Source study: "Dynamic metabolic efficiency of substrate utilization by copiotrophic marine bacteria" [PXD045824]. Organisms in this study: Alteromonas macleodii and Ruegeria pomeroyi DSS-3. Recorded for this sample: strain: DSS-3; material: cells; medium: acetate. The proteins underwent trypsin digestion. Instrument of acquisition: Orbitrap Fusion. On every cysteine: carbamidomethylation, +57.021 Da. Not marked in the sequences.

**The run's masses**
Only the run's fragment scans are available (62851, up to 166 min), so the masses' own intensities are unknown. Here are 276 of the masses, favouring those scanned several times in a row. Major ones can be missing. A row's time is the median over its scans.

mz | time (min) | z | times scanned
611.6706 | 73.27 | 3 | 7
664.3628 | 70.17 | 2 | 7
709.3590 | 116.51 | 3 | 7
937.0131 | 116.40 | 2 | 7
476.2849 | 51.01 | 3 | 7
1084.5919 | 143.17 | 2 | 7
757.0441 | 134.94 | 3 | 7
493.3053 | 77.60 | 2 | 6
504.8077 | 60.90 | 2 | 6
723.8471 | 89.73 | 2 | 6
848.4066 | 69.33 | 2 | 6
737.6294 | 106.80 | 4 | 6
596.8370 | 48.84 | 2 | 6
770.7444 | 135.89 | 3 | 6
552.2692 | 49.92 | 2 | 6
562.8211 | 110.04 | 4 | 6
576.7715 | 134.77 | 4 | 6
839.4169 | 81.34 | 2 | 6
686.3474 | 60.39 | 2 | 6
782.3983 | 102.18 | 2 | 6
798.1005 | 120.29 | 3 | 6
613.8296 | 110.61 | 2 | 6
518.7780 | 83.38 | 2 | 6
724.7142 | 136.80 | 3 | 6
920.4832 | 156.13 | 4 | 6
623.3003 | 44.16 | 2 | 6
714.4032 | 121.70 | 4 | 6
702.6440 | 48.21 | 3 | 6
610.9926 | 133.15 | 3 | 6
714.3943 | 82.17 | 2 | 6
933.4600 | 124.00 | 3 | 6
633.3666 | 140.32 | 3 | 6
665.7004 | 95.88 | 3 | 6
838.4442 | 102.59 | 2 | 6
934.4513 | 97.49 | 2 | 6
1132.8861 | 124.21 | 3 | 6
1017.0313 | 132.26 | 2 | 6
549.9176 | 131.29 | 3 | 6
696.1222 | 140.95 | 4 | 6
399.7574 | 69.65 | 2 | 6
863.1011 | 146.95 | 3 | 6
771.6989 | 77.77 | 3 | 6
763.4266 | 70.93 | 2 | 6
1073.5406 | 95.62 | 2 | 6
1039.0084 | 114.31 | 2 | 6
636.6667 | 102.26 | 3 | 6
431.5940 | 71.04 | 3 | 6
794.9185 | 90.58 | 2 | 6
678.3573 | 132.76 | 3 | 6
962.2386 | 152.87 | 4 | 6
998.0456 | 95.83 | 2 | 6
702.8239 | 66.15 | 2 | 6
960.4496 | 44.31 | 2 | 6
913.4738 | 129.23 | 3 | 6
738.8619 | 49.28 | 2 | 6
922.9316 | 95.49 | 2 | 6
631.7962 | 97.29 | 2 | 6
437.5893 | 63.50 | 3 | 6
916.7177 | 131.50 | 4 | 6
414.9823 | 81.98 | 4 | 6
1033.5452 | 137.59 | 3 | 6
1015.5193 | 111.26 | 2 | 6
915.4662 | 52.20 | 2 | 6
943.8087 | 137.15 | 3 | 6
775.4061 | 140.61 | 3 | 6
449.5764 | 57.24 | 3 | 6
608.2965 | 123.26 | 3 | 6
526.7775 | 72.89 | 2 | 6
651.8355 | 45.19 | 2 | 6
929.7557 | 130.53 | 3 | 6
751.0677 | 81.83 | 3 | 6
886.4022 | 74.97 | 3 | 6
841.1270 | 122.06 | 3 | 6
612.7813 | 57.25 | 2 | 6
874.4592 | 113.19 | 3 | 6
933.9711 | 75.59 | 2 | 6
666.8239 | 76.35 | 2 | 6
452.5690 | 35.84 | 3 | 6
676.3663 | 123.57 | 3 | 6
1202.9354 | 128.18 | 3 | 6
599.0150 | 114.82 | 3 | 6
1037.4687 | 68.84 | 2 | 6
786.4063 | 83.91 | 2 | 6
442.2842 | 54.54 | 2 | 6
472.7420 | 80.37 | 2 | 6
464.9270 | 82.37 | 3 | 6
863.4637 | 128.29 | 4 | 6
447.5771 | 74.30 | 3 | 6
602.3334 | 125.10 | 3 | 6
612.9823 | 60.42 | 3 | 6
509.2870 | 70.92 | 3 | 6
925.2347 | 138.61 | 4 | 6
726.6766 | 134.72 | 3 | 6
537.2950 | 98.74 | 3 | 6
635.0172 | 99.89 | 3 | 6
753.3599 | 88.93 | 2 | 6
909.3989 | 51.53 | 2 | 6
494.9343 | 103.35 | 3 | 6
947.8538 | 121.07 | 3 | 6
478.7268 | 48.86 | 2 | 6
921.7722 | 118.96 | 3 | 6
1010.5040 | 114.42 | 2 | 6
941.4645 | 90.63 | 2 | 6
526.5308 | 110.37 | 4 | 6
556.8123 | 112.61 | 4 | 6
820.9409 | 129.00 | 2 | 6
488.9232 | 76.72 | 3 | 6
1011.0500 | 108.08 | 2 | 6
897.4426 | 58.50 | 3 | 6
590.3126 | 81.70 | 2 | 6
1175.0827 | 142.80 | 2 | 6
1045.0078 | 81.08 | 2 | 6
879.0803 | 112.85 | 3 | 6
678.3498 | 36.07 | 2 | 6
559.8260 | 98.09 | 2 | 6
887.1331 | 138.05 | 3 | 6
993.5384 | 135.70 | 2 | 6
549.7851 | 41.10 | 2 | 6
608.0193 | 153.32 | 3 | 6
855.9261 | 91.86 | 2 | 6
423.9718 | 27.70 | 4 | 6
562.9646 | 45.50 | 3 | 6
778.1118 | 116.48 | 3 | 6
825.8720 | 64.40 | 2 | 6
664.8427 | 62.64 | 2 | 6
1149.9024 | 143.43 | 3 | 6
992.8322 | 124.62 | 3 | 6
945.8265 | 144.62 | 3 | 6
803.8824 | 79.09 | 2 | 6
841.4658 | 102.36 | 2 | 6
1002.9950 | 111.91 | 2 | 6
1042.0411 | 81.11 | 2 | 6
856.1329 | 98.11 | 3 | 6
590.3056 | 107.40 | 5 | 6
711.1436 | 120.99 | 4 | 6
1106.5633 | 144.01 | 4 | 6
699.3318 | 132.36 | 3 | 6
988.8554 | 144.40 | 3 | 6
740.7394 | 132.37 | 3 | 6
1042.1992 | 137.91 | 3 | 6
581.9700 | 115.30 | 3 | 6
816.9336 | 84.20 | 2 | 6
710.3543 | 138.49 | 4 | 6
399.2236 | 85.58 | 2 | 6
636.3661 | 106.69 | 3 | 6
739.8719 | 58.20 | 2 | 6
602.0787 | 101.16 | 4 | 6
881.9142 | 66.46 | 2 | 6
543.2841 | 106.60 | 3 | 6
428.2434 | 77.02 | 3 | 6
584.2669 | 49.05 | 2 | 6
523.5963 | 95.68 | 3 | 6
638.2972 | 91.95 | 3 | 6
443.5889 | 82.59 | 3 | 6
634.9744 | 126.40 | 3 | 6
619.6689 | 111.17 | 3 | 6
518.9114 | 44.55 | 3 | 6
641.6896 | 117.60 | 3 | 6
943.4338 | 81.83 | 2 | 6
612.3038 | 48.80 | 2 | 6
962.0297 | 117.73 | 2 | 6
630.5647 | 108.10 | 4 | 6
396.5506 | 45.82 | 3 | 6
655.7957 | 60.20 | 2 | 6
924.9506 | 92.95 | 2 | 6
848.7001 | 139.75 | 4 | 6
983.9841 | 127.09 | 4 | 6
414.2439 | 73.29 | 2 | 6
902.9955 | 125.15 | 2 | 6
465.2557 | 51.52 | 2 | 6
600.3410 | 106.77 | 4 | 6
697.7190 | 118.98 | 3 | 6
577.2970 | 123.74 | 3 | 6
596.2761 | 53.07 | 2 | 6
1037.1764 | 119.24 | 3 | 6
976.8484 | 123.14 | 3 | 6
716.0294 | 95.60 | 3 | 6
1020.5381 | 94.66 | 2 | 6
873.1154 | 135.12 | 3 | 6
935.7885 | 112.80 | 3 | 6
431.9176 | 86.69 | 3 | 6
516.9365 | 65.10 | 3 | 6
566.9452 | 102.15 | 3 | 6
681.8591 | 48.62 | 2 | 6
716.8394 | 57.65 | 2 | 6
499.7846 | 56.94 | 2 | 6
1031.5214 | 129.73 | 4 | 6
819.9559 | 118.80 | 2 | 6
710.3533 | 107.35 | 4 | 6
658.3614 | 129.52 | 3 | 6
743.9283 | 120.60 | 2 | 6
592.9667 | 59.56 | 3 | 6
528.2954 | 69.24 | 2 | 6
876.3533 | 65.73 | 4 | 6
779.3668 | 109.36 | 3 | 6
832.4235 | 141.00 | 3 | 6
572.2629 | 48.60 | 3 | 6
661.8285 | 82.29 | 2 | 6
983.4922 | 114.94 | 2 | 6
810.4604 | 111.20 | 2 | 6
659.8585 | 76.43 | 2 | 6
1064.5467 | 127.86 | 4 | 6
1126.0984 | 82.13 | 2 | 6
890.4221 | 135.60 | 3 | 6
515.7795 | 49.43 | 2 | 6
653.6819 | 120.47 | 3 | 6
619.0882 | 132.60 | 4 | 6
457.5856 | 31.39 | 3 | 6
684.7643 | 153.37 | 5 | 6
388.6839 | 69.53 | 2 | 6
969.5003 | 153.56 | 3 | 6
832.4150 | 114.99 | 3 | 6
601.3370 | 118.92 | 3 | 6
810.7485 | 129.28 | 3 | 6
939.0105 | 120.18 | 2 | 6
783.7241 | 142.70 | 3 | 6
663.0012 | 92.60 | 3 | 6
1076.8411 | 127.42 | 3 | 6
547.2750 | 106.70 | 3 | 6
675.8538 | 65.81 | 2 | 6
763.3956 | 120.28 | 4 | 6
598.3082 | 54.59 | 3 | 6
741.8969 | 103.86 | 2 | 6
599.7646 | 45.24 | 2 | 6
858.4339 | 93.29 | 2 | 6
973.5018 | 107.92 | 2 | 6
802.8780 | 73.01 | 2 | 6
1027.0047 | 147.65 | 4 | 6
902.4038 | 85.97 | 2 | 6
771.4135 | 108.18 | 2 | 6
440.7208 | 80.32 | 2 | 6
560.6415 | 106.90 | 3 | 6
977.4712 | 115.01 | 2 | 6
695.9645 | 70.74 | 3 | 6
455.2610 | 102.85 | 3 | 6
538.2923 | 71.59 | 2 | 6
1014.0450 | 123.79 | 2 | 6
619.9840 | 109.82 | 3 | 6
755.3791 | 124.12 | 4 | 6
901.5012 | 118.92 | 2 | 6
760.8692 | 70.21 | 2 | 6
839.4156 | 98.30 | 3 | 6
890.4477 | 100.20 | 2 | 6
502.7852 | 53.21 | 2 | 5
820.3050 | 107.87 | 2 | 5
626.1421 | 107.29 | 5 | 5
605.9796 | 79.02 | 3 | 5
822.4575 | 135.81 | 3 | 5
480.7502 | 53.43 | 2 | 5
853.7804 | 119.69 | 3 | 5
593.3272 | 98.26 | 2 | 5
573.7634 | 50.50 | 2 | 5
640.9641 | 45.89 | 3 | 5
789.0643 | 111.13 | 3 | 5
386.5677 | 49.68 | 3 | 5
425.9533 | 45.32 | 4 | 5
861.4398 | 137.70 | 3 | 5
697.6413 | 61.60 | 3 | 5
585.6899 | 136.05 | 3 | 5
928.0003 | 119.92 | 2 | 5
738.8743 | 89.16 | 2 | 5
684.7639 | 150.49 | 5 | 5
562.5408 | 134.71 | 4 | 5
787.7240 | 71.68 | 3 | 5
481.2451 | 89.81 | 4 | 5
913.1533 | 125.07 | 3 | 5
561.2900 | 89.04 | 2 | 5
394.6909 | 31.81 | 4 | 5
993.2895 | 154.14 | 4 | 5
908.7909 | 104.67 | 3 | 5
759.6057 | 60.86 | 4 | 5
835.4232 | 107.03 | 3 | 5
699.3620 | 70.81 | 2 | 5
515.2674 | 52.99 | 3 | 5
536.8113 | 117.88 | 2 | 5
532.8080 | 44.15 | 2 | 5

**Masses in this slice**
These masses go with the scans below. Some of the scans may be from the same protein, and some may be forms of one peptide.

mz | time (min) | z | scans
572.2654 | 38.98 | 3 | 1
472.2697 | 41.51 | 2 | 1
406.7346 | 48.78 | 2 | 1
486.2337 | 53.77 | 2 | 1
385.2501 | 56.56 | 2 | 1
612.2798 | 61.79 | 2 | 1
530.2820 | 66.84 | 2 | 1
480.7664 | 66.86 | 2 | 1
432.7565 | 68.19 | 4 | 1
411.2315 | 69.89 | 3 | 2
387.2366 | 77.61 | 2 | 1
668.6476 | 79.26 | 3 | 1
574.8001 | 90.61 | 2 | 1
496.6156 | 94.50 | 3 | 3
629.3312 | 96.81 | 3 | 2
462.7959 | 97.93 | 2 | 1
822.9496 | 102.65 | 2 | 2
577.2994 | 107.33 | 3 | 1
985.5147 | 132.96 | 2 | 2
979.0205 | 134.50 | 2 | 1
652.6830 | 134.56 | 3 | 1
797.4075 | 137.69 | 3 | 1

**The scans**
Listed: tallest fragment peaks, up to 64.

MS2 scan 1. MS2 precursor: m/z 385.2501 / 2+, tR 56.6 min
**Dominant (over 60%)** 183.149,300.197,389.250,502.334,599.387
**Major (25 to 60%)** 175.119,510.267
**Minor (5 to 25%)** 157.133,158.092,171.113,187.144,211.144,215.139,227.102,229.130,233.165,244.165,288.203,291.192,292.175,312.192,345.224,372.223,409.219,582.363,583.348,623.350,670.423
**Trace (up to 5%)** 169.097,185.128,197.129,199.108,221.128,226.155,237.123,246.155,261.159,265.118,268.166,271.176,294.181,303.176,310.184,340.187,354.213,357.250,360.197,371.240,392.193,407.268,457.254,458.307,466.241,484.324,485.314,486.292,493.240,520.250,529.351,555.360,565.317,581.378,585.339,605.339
Possible identities:
1. VAPITIR: 99%
Fragment ions:
  175.119 y1 +R
  288.203 y2 +I
  389.250 y3 +T
  502.334 y4 +I
  599.387 y5 +P
  300.197 y5^2
  670.423 y6 +A
  171.113 b2 +VA
  268.166 b3 +P
  158.092 y1-17
  271.176 y2-17
  371.240 y3-18
  372.223 y3-17
  484.324 y4-18
  581.378 y5-18
  582.363 y5-17
  291.192 y5-18^2
  169.097 int. AP
  183.149 int. PI-28
  187.144 int. IT-28
  197.129 int. IT-18
  211.144 int. PI
  215.139 int. IT
  294.181 int. PIT-18
  312.192 int. PIT

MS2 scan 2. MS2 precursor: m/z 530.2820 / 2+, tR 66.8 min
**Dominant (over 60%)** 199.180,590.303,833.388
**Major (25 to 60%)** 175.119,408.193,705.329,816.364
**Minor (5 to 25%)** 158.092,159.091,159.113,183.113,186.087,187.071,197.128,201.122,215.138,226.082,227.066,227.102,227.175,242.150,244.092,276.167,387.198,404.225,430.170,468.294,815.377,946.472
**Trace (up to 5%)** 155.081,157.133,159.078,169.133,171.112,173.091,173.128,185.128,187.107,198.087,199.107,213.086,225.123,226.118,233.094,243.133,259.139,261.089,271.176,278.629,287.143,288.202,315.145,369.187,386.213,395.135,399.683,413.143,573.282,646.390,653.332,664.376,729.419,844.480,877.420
Possible identities:
1. LLQDWQTR: 99%
Fragment ions:
  175.119 y1 +R
  276.167 y2 +T
  404.225 y3 +Q
  590.303 y4 +W
  705.329 y5 +D
  833.388 y6 +Q
  946.472 y7 +L
  227.175 b2 +LL
  158.092 y1-17
  259.139 y2-17
  386.213 y3-18
  387.198 y3-17
  573.282 y4-17
  287.143 y4-17^2
  815.377 y6-18
  816.364 y6-17
  408.193 y6-18^2
  199.180 a2
  242.150 int. LQ
  244.092 int. QD
  315.145 int. WQ
  430.170 int. QDW
  159.091 imm. W

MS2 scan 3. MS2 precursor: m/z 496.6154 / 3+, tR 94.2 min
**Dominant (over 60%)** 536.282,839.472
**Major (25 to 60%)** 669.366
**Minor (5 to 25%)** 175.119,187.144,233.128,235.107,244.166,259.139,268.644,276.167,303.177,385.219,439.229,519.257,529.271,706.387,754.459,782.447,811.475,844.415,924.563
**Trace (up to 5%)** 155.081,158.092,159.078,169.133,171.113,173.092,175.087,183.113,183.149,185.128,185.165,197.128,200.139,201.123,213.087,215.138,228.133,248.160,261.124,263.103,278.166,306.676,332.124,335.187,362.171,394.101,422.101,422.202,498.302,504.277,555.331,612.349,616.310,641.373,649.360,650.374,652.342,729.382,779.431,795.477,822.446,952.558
Possible identities:
1. RLDLGGGLGIPYTR: 99%
Fragment ions:
  175.119 y1 +R
  276.167 y2 +T
  439.229 y3 +Y
  536.282 y4 +P
  268.644 y4^2
  649.360 y5 +I
  706.387 y6 +G
  385.219 b3 +RLD
  498.302 b4 +L
  278.166 b5^2 +G
  612.349 b6 +G
  306.676 b6^2
  669.366 b7 +G
  335.187 b7^2
  782.447 b8 +L
  839.472 b9 +G
  952.558 b10 +I
  158.092 y1-17
  259.139 y2-17
  422.202 y3-17
  519.257 y4-17
  652.342 b7-17
  822.446 b9-17
  641.373 a7
  754.459 a8
  811.475 a9
  924.563 a10
  171.113 int. LG
  228.133 int. LGG
  233.128 int. PY-28
  261.124 int. PY
  362.171 int. PYT

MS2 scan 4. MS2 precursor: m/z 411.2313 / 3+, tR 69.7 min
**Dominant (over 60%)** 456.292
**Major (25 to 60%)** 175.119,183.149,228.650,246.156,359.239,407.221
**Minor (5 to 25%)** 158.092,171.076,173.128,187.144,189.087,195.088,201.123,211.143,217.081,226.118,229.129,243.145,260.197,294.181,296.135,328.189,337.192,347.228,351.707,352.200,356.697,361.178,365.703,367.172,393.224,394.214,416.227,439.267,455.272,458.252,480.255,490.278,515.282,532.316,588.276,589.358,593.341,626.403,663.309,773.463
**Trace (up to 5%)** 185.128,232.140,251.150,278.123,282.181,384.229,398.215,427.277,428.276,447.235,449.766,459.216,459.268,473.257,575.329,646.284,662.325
Possible identities:
1. SENKFGIPIAR: 99%
Fragment ions:
  175.119 y1 +R
  246.156 y2 +A
  359.239 y3 +I
  456.292 y4 +P
  228.650 y4^2
  626.403 y6 +GI
  773.463 y7 +F
  217.081 b2 +SE
  459.216 b4 +NK
  663.309 b6 +FG
  158.092 y1-17
  229.129 y2-17
  439.267 y4-17
  588.276 b5-18
  646.284 b6-17
  189.087 a2
  183.149 int. IP-28
  185.128 int. IA
  211.143 int. IP
  243.145 int. NK
  282.181 int. PIA
  447.235 int. NKFG

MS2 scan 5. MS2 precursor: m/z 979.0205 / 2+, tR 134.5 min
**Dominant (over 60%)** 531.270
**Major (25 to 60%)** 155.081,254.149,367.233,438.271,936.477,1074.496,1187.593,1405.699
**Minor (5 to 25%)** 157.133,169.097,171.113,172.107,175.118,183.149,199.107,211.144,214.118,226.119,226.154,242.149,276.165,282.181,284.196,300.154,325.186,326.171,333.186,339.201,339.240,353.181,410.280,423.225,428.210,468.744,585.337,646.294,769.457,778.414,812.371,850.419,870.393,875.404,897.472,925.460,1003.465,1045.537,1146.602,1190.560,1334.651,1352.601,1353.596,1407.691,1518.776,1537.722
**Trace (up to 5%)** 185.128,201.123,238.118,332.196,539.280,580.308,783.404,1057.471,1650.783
Possible identities:
1. ALPGVIAFIAQQTDPMQR via the M+1 peak: 99%
Fragment ions:
  175.118 y1 +R
  531.270 y4 +PMQ
  646.294 y5 +D
  875.404 y7 +QT
  1003.465 y8 +Q
  1074.496 y9 +A
  1187.593 y10 +I
  1334.651 y11 +F
  1405.699 y12 +A
  1518.776 y13 +I
  185.128 b2 +AL
  282.181 b3 +P
  339.201 b4 +G
  438.271 b5 +V
  769.457 b8 +IAF
  1057.471 y9-17
  157.133 a2
  254.149 int. PGV
  284.196 int. VIA
  332.196 int. IAF
  367.233 int. LPGV
  585.337 int. PGVIAF

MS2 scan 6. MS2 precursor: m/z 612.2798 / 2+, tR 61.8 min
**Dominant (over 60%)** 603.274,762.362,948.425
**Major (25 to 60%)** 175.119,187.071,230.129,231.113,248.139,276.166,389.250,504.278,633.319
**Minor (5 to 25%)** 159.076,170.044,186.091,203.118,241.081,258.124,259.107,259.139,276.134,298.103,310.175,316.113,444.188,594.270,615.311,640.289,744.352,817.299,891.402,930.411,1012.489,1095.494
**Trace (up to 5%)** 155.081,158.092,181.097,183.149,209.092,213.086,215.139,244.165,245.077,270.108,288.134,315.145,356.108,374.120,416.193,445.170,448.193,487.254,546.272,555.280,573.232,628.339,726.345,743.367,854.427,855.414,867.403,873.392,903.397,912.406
Possible identities:
1. QFGEEEDLTR: 99%
Fragment ions:
  175.119 y1 +R
  276.166 y2 +T
  389.250 y3 +L
  504.278 y4 +D
  633.319 y5 +E
  762.362 y6 +E
  891.402 y7 +E
  948.425 y8 +G
  1095.494 y9 +F
  276.134 b2 +QF
  158.092 y1-17
  259.139 y2-17
  487.254 y4-17
  615.311 y5-18
  744.352 y6-18
  873.392 y7-18
  930.411 y8-18
  258.124 b2-18
  259.107 b2-17
  315.145 b3-18
  444.188 b4-18
  445.170 b4-17
  573.232 b5-18
  817.299 b7-18
  248.139 a2
  603.274 p-18^2
  159.076 int. GE-28
  187.071 int. GE
  215.139 int. LT
  245.077 int. ED
  298.103 int. GEE-18
  316.113 int. GEE
  356.108 int. EED-18
  374.120 int. EED

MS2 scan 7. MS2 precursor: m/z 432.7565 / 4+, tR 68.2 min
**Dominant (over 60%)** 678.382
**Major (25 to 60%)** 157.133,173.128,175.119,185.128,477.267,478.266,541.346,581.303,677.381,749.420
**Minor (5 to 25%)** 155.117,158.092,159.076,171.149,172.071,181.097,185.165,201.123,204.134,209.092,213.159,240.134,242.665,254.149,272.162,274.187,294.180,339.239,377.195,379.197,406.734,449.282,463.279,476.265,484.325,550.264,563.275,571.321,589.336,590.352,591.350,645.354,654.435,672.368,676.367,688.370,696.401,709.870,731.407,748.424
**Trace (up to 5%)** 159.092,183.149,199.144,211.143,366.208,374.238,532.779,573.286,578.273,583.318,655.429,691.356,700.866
Possible identities:
1. TKDTRPLLLTGTGGIGK: 90%
Fragment ions:
  204.134 y2 +GK
  374.238 y4 +GI
  589.336 y7 +GTG
  406.734 b7^2
  463.279 b8^2 +L
  571.321 y7-18
  672.368 y8-18

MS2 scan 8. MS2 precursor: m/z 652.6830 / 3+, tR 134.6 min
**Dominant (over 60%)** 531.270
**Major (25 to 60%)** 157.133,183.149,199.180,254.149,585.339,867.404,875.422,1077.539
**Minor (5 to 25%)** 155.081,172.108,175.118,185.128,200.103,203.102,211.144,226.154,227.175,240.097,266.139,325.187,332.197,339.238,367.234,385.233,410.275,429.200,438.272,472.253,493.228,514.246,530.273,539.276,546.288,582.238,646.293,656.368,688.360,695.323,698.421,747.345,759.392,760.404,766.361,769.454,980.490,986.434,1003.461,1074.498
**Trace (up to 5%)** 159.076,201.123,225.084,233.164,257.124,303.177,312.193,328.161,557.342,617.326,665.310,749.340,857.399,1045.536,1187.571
Possible identities:
1. ALPGVIAFIAQQTDPMQR: 99%
Fragment ions:
  175.118 y1 +R
  303.177 y2 +Q
  531.270 y4 +PM
  266.139 y4^2
  646.293 y5 +D
  747.345 y6 +T
  1003.461 y8 +QQ
  1074.498 y9 +A
  185.128 b2 +AL
  438.272 b5 +PGV
  769.454 b8 +IAF
  514.246 y4-17
  857.399 y7-18
  429.200 y7-18^2
  986.434 y8-17
  493.228 y8-18^2
  157.133 a2
  410.275 a5
  254.149 int. PGV
  328.161 int. AQQ
  332.197 int. IAF
  367.234 int. LPGV
  585.339 int. PGVIAF

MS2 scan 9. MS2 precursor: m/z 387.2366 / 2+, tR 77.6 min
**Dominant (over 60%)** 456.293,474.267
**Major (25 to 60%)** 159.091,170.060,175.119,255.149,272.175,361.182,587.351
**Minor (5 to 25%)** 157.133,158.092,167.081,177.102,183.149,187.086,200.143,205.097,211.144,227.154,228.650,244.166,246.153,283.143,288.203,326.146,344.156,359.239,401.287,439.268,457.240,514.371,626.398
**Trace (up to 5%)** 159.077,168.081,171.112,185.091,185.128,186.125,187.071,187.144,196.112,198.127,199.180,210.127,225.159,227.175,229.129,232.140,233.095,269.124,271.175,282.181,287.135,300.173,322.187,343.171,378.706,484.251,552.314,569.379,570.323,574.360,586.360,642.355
Against scan 4, this peptide measures about 458.21 Da lighter. The peaks in common include that scan's y1, y2, y3, y4, y4^2 and y6. Moved by the same mass: scan 4's b6 to 205.097 (b2 here).
Possible identities:
1. FGIPIAR: 99%
Fragment ions:
  175.119 y1 +R
  246.153 y2 +A
  359.239 y3 +I
  456.293 y4 +P
  228.650 y4^2
  569.379 y5 +I
  626.398 y6 +G
  205.097 b2 +FG
  158.092 y1-17
  229.129 y2-17
  439.268 y4-17
  187.086 b2-18
  300.173 b3-18
  177.102 a2
  282.181 int. PIA

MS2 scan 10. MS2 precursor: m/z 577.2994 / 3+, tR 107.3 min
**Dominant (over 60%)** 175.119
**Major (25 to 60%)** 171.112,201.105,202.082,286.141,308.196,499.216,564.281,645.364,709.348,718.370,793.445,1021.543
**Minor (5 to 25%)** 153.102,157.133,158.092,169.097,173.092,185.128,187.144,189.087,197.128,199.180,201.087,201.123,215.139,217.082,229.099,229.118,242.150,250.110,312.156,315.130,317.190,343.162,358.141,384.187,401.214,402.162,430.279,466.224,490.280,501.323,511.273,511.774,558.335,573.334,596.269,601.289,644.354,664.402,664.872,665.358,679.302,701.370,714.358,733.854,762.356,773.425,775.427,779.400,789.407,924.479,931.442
Possible identities:
1. SNEAPPLPMEYGALIK: 99%
Fragment ions:
  187.144 y3^2 +LIK
  664.402 y6 +YGA
  793.445 y7 +E
  924.479 y8 +M
  1021.543 y9 +P
  511.273 y9^2
  664.872 y12^2 +PPL
  202.082 b2 +SN
  402.162 b4 +EA
  499.216 b5 +P
  596.269 b6 +P
  709.348 b7 +L
  775.427 y7-18
  242.150 int. GAL
  308.196 int. PPL
  315.130 int. NEA
  358.141 int. PME
  511.774 y9^2 M+1
Likely co-fragmented peptide: DGLGIIENAAQSGALAAR (3+), giving y1 175.119, b3 286.141, b4 343.162, y4 430.279, y6 558.335, y7 645.364, y8 773.425

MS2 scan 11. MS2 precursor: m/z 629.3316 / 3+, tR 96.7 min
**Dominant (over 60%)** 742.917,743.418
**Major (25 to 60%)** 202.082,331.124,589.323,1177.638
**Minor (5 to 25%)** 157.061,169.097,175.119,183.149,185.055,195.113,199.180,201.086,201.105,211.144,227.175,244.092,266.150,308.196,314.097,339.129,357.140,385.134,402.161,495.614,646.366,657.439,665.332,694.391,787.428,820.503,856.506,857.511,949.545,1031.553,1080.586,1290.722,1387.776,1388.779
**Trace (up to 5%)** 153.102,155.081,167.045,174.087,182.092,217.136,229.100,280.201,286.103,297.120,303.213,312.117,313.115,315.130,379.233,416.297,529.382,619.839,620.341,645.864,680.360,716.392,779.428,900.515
Compared with scan 10, this peptide measures about 156.10 Da heavier. Recurring here: that scan's b2 and b4. Moved by the same mass, divided by the ion's charge: that scan's y6 to 820.503 (y7 here), y7 to 949.545 (y8 here), y8 to 1080.586 (y9 here), y9 to 1177.638 (y10 here), y9^2 to 589.323 (y10^2 here).
Possible identities:
1. SNEAPPLPMEYGALIKR: 99%
Fragment ions:
  175.119 y1 +R
  303.213 y2 +K
  416.297 y3 +I
  529.382 y4 +L
  657.439 y6 +GA
  820.503 y7 +Y
  949.545 y8 +E
  1080.586 y9 +M
  1177.638 y10 +P
  589.323 y10^2
  1290.722 y11 +L
  645.864 y11^2
  1387.776 y12 +P
  694.391 y12^2
  742.917 y13^2 +P
  202.082 b2 +SN
  331.124 b3 +E
  402.161 b4 +A
  185.055 b2-17
  313.115 b3-18
  314.097 b3-17
  385.134 b4-17
  174.087 a2
  169.097 int. AP
  183.149 int. PL-28
  195.113 int. PP
  201.086 int. EA
  201.105 int. PM-28
  211.144 int. PL
  229.100 int. PM
  244.092 int. NE
  266.150 int. APP
  297.120 int. NEA-18
  308.196 int. PPL
  315.130 int. NEA
  379.233 int. APPL
  665.332 int. PPLPME
  646.366 y11^2 M+1
  743.418 y13^2 M+1
  1388.779 y12 M+1
Likely co-fragmented peptide: LLMLAAEQLGAK (2+), giving b2 227.175, y7 716.392, y8 787.428, y9 900.515, y10 1031.553

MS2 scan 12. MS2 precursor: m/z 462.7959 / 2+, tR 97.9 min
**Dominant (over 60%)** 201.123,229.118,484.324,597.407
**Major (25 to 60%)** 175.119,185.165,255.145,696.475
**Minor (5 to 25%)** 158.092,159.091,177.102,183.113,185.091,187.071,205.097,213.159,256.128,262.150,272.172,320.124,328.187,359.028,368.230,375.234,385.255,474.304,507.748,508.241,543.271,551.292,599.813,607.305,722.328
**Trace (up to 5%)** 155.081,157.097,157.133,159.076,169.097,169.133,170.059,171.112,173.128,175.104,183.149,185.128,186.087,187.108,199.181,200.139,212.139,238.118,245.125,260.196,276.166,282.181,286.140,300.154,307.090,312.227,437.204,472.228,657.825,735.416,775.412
Possible identities:
1. DLVIVLPR: 99%
Fragment ions:
  175.119 y1 +R
  272.172 y2 +P
  385.255 y3 +L
  484.324 y4 +V
  597.407 y5 +I
  696.475 y6 +V
  229.118 b2 +DL
  328.187 b3 +V
  158.092 y1-17
  255.145 y2-17
  368.230 y3-17
  201.123 a2
  185.165 int. LV-28
  213.159 int. LV
  312.227 int. VIV

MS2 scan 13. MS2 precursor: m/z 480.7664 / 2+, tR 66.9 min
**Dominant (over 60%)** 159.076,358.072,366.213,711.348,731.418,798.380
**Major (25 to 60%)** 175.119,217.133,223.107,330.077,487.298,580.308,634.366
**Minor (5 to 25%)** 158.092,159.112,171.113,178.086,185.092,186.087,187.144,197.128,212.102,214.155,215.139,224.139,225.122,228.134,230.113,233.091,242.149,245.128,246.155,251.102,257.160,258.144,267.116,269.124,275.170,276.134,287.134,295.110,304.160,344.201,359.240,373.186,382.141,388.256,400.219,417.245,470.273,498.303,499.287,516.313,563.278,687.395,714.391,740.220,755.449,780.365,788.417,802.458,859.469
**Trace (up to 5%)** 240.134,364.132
Possible identities:
1. TGAPFQIAR: 99%
Fragment ions:
  175.119 y1 +R
  246.155 y2 +A
  359.240 y3 +I
  487.298 y4 +Q
  634.366 y5 +F
  731.418 y6 +P
  366.213 y6^2
  802.458 y7 +A
  859.469 y8 +G
  159.076 b2 +TG
  230.113 b3 +A
  158.092 y1-17
  470.273 y4-17
  714.391 y6-17
  212.102 b3-18
  214.155 int. QI-28
  217.133 int. PF-28
  242.149 int. QI
  245.128 int. PF
  276.134 int. FQ
  373.186 int. PFQ

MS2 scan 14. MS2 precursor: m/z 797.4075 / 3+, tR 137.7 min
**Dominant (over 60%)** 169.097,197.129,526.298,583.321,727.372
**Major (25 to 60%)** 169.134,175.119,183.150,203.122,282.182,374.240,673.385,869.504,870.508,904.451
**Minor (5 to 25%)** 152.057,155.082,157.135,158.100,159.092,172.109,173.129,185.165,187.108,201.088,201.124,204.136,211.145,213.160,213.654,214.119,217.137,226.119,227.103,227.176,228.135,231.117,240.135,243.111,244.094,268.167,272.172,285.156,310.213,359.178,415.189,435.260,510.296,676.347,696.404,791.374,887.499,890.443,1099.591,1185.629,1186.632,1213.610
Possible identities: unidentified

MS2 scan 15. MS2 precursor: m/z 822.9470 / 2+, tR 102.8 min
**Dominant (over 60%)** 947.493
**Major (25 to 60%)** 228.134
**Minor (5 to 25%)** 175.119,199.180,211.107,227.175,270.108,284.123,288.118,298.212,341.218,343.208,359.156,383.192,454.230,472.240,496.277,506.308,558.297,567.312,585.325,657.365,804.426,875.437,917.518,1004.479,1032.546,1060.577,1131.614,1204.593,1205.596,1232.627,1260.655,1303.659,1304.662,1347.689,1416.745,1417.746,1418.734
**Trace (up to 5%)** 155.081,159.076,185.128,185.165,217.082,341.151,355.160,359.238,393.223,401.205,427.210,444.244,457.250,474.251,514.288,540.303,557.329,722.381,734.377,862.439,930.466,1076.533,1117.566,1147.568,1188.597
Possible identities:
1. LLASEALPQTDLAFR: 99%
Fragment ions:
  175.119 y1 +R
  393.223 y3 +AF
  506.308 y4 +L
  722.381 y6 +TD
  947.493 y8 +PQ
  474.251 y8^2
  1060.577 y9 +L
  1131.614 y10 +A
  1260.655 y11 +E
  1347.689 y12 +S
  1418.734 y13 +A
  227.175 b2 +LL
  298.212 b3 +A
  514.288 b5 +SE
  585.325 b6 +A
  930.466 y8-17
  496.277 b5-18
  567.312 b6-18
  199.180 a2
  557.329 a6
  159.076 int. AS
  185.128 int. LA
  217.082 int. SE
  270.108 int. ASE-18
  288.118 int. ASE
  359.156 int. ASEA
  401.205 int. LASE
Likely co-fragmented peptide: VQLVGDDLFVTNPAR (2+), giving b2 228.134, b3 341.218, y3 343.208, y4 457.250, y5 558.297, y6 657.365, y8 917.518, y9 1032.546, y10 1147.568, y11 1204.593, y12 1303.659, y13 1416.745

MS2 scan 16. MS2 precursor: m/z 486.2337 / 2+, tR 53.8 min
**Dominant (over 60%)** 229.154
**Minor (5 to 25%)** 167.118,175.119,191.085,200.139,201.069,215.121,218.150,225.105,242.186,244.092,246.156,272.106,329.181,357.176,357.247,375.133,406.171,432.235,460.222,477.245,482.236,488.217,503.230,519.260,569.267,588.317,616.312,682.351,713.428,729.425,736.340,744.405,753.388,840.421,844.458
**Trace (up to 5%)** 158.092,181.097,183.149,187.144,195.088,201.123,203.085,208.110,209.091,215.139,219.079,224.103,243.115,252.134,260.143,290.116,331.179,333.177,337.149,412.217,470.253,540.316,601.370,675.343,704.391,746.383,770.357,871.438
Possible identities:
1. MSALSGYSR: 99%
Fragment ions:
  175.119 y1 +R
  482.236 y4 +GYS
  569.267 y5 +S
  682.351 y6 +L
  753.388 y7 +A
  840.421 y8 +S
  219.079 b2 +MS
  290.116 b3 +A
  158.092 y1-17
  201.069 b2-18
  272.106 b3-18
  191.085 a2
Likely co-fragmented peptide: KMAGDIKPL (2+), giving y2 229.154, b2 260.143, b3 331.179, y3 357.247, b5 503.230, b6 616.312, b7 744.405, y8 844.458

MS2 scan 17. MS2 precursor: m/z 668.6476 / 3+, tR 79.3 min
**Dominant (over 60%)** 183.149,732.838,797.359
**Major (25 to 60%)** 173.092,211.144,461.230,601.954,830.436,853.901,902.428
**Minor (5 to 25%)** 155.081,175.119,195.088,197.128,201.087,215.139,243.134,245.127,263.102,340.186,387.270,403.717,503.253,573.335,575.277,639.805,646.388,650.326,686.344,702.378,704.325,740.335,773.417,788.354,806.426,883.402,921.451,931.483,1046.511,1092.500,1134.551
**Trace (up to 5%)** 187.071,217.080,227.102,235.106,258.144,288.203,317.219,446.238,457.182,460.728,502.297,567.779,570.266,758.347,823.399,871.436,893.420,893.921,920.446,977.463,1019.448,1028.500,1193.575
Possible identities:
1. AEPLEGEELDDRFGPSSR: 99%
Fragment ions:
  175.119 y1 +R
  446.238 y4 +PSS
  503.253 y5 +G
  650.326 y6 +F
  806.426 y7 +R
  403.717 y7^2
  921.451 y8 +D
  461.230 y8^2
  639.805 y11^2 +ELD
  704.325 y12^2 +E
  732.838 y13^2 +G
  797.359 y14^2 +E
  853.901 y15^2 +L
  902.428 y16^2 +P
  601.954 y16^3
  201.087 b2 +AE
  245.127 y2-17
  1019.448 y9-17
  788.354 y14-18^2
  893.420 y16-18^2
  893.921 y16-17^2
  173.092 a2
  155.081 int. GP
  183.149 int. PL-28
  187.071 int. EG
  211.144 int. PL
  215.139 int. LE-28
  227.102 int. EP
  243.134 int. LE
  340.186 int. EPL
Likely co-fragmented peptide: AAFDTGAEADLVR (2+), giving y3 387.270, y4 502.297, y5 573.335, y6 702.378, y7 773.417, y8 830.436, y9 931.483, y10 1046.511, y11 1193.575

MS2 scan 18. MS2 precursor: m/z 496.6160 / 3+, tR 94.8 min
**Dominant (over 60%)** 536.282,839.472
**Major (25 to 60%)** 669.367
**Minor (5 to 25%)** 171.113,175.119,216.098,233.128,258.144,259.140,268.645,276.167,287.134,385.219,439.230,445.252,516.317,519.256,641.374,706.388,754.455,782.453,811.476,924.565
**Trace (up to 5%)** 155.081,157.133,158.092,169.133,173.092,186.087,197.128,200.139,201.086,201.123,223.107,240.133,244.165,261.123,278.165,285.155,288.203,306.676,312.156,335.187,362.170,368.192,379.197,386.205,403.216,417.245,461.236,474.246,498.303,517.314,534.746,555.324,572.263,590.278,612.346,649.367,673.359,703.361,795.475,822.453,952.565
The same precursor as scan 3. Recurring here: scan 3's b10, y1, y2, y3, y4, y4^2, y5 and y6.
Possible identities:
1. RLDLGGGLGIPYTR: 99%
Fragment ions:
  175.119 y1 +R
  276.167 y2 +T
  439.230 y3 +Y
  536.282 y4 +P
  268.645 y4^2
  649.367 y5 +I
  706.388 y6 +G
  385.219 b3 +RLD
  498.303 b4 +L
  555.324 b5 +G
  278.165 b5^2
  612.346 b6 +G
  306.676 b6^2
  669.367 b7 +G
  335.187 b7^2
  782.453 b8 +L
  839.472 b9 +G
  952.565 b10 +I
  158.092 y1-17
  259.140 y2-17
  519.256 y4-17
  368.192 b3-17
  822.453 b9-17
  641.374 a7
  754.455 a8
  811.476 a9
  924.565 a10
  171.113 int. LG
  233.128 int. PY-28
  261.123 int. PY
  285.155 int. LGGG
  362.170 int. PYT

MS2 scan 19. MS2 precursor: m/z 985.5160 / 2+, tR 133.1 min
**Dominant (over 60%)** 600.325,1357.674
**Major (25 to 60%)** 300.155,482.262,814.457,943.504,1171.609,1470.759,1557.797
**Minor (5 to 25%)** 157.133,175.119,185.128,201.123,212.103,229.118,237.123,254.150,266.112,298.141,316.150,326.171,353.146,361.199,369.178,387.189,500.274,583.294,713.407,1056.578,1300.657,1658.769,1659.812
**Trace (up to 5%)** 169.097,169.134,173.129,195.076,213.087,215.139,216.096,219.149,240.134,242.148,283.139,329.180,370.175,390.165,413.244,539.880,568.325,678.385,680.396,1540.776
Possible identities:
1. ALDLSLGEDLETLPAAWR: 99%
Fragment ions:
  175.119 y1 +R
  361.199 y2 +W
  600.325 y5 +PAA
  713.407 y6 +L
  814.457 y7 +T
  943.504 y8 +E
  1056.578 y9 +L
  1171.609 y10 +D
  1300.657 y11 +E
  1357.674 y12 +G
  1470.759 y13 +L
  1557.797 y14 +S
  185.128 b2 +AL
  300.155 b3 +D
  413.244 b4 +L
  500.274 b5 +S
  583.294 y5-17
  1540.776 y14-17
  482.262 b5-18
  157.133 a2
  169.097 int. PA
  173.129 int. LS-28
  201.123 int. LS
  215.139 int. TL
  229.118 int. LD
  240.134 int. PAA
  298.141 int. DLS-18
  316.150 int. DLS
  387.189 int. SLGE

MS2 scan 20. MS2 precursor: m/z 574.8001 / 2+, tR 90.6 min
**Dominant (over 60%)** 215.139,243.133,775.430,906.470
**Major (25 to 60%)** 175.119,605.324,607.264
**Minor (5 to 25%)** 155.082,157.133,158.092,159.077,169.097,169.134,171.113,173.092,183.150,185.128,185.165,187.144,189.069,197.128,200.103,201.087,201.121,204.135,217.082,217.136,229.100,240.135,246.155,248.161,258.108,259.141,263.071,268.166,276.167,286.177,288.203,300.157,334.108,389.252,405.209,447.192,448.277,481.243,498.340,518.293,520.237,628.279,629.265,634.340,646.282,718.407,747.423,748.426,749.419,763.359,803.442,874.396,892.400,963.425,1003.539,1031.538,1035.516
Possible identities:
1. LEMGLSELTR: 99%
Fragment ions:
  175.119 y1 +R
  276.167 y2 +T
  389.252 y3 +L
  518.293 y4 +E
  605.324 y5 +S
  718.407 y6 +L
  775.430 y7 +G
  906.470 y8 +M
  1035.516 y9 +E
  243.133 b2 +LE
  158.092 y1-17
  259.141 y2-17
  215.139 a2
  171.113 int. GL
  189.069 int. MG
  201.121 int. LS
  217.082 int. SE
Likely co-fragmented peptide: LATLLADSLTK (2+), giving b2 185.128, y2 248.161, b3 286.177, y4 448.277, y6 634.340, y7 747.423

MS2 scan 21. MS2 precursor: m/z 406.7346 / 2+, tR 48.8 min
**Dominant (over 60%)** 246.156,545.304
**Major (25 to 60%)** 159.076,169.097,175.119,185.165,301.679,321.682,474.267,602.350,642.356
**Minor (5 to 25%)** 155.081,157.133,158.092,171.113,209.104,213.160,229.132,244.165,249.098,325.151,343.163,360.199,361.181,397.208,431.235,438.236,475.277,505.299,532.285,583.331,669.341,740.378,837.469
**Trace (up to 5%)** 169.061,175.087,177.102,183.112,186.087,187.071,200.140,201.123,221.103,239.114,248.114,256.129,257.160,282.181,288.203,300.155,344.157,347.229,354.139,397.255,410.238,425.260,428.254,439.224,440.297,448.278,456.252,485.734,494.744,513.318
Possible identities:
1. AVPALDAR: 99%
Fragment ions:
  175.119 y1 +R
  246.156 y2 +A
  361.181 y3 +D
  474.267 y4 +L
  545.304 y5 +A
  642.356 y6 +P
  321.682 y6^2
  171.113 b2 +AV
  158.092 y1-17
  229.132 y2-17
  344.157 y3-17
  456.252 y4-18
  169.097 int. PA
  282.181 int. PAL
  300.155 int. ALD
  397.208 int. PALD
Likely co-fragmented peptide: DANGFIQHAHTAGGAR (4+), giving b2 187.071, y4 360.199, y5 431.235, y6 532.285, y7 669.341, y8 740.378

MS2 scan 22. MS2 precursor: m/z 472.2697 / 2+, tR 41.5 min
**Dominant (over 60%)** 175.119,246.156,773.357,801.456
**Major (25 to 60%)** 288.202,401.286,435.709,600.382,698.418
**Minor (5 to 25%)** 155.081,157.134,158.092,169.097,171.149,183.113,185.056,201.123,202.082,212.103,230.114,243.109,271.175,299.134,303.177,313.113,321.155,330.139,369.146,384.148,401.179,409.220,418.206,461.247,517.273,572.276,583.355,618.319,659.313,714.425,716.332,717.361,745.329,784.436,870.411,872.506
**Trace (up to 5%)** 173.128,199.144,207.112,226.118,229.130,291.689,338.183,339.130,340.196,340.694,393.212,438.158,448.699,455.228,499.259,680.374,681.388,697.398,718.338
Possible identities:
1. AASNQAILR: 99%
Fragment ions:
  175.119 y1 +R
  288.202 y2 +L
  401.286 y3 +I
  600.382 y5 +QA
  714.425 y6 +N
  801.456 y7 +S
  230.114 b3 +AAS
  158.092 y1-17
  271.175 y2-17
  583.355 y5-17
  697.398 y6-17
  784.436 y7-17
  212.103 b3-18
  330.139 int. SNQ
  401.179 int. ASNQ
Likely co-fragmented peptide: APGGSYAYR (2+), giving b2 169.097, b3 226.118, y2 338.183, y3 409.220, y5 659.313, y6 716.332, y7 773.357, y8 870.411

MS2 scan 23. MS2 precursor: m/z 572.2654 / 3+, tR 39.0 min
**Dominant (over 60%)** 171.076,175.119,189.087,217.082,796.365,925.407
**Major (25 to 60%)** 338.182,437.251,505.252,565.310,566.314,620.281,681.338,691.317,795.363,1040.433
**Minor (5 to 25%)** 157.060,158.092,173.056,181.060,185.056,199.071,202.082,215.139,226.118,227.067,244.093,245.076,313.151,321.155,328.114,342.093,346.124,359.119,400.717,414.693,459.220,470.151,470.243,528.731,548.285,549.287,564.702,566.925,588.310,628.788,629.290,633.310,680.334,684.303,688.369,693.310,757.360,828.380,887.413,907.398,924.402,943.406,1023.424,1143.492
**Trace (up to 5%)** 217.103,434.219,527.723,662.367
Possible identities:
1. SNKEIAEDHADAMQR: 99%
Fragment ions:
  175.119 y1 +R
  434.219 y3 +MQ
  505.252 y4 +A
  620.281 y5 +D
  691.317 y6 +A
  828.380 y7 +H
  414.693 y7^2
  943.406 y8 +D
  1143.492 y10 +AE
  628.788 y11^2 +I
  693.310 y12^2 +E
  757.360 y13^2 +K
  202.082 b2 +SN
  459.220 b4 +KE
  887.413 b8
  158.092 y1-17
  527.723 y9-18^2
  684.303 y12-18^2
  185.056 b2-17
  313.151 b3-17
  629.290 y11^2 M+1
Likely co-fragmented peptide: TDEDDQVYR (2+), giving b2 217.082, y2 338.182, b3 346.124, y3 437.251, y4 565.310, y5 680.334, y6 795.363, y7 924.402

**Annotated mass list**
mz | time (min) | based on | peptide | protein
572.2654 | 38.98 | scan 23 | SNKEIAEDHADAMQR | Orc1-like AAA ATPase domain-containing protein (Q5LL26)
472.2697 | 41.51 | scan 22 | AASNQAILR | lysA
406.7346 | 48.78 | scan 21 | AVPALDAR | Orc1-like AAA ATPase domain-containing protein (Q5LL26)
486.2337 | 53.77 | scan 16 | MSALSGYSR | Orc1-like AAA ATPase domain-containing protein (Q5LL26)
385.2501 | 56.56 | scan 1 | VAPITIR | lysA
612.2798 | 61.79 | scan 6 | QFGEEEDLTR | Orc1-like AAA ATPase domain-containing protein (Q5LL26)
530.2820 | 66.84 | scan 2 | LLQDWQTR | Orc1-like AAA ATPase domain-containing protein (Q5LL26)
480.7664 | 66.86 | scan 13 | TGAPFQIAR | Orc1-like AAA ATPase domain-containing protein (Q5LL26)
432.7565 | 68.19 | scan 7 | TKDTRPLLLTGTGGIGK | Orc1-like AAA ATPase domain-containing protein (Q5LL26)
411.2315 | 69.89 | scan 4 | SENKFGIPIAR | lysA
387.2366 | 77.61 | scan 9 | FGIPIAR | lysA
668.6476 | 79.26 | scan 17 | AEPLEGEELDDRFGPSSR | Orc1-like AAA ATPase domain-containing protein (Q5LL26)
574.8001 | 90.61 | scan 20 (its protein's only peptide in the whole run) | LEMGLSELTR | Transcriptional regulator, IclR family (Q5LVD4) (rests on one peptide)
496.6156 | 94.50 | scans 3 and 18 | RLDLGGGLGIPYTR | lysA
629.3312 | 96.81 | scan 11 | SNEAPPLPMEYGALIKR | lysA
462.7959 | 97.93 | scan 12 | DLVIVLPR | Orc1-like AAA ATPase domain-containing protein (Q5LL26)
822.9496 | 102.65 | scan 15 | LLASEALPQTDLAFR | Orc1-like AAA ATPase domain-containing protein (Q5LL26)
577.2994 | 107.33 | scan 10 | SNEAPPLPMEYGALIK | lysA
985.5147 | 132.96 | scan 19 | ALDLSLGEDLETLPAAWR | Orc1-like AAA ATPase domain-containing protein (Q5LL26)
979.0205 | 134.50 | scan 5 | ALPGVIAFIAQQTDPMQR via the M+1 peak | Orc1-like AAA ATPase domain-containing protein (Q5LL26)
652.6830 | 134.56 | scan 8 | ALPGVIAFIAQQTDPMQR | Orc1-like AAA ATPase domain-containing protein (Q5LL26)
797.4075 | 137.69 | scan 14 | unknown | -

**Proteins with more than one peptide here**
- Scans 1, 3, 4, 9, 10, 11, 18 and 22: 7 peptides of Diaminopimelate decarboxylase (lysA, Q5LXB8). These scans cover residues 61-69, 143-149, 167-177 and 233-263 of its 421 residues.
- Scans 2, 5, 6, 7, 8, 12, 13, 15, 16, 17, 19, 21 and 23: 12 peptides of Orc1-like AAA ATPase domain-containing protein (SPOA0203, Q5LL26). These scans cover residues 146-153, 174-181, 201-217, 224-231, 249-257, 374-391, 662-679, 794-808, 847-864, 969-993 and 1038-1046 of its 1099 residues.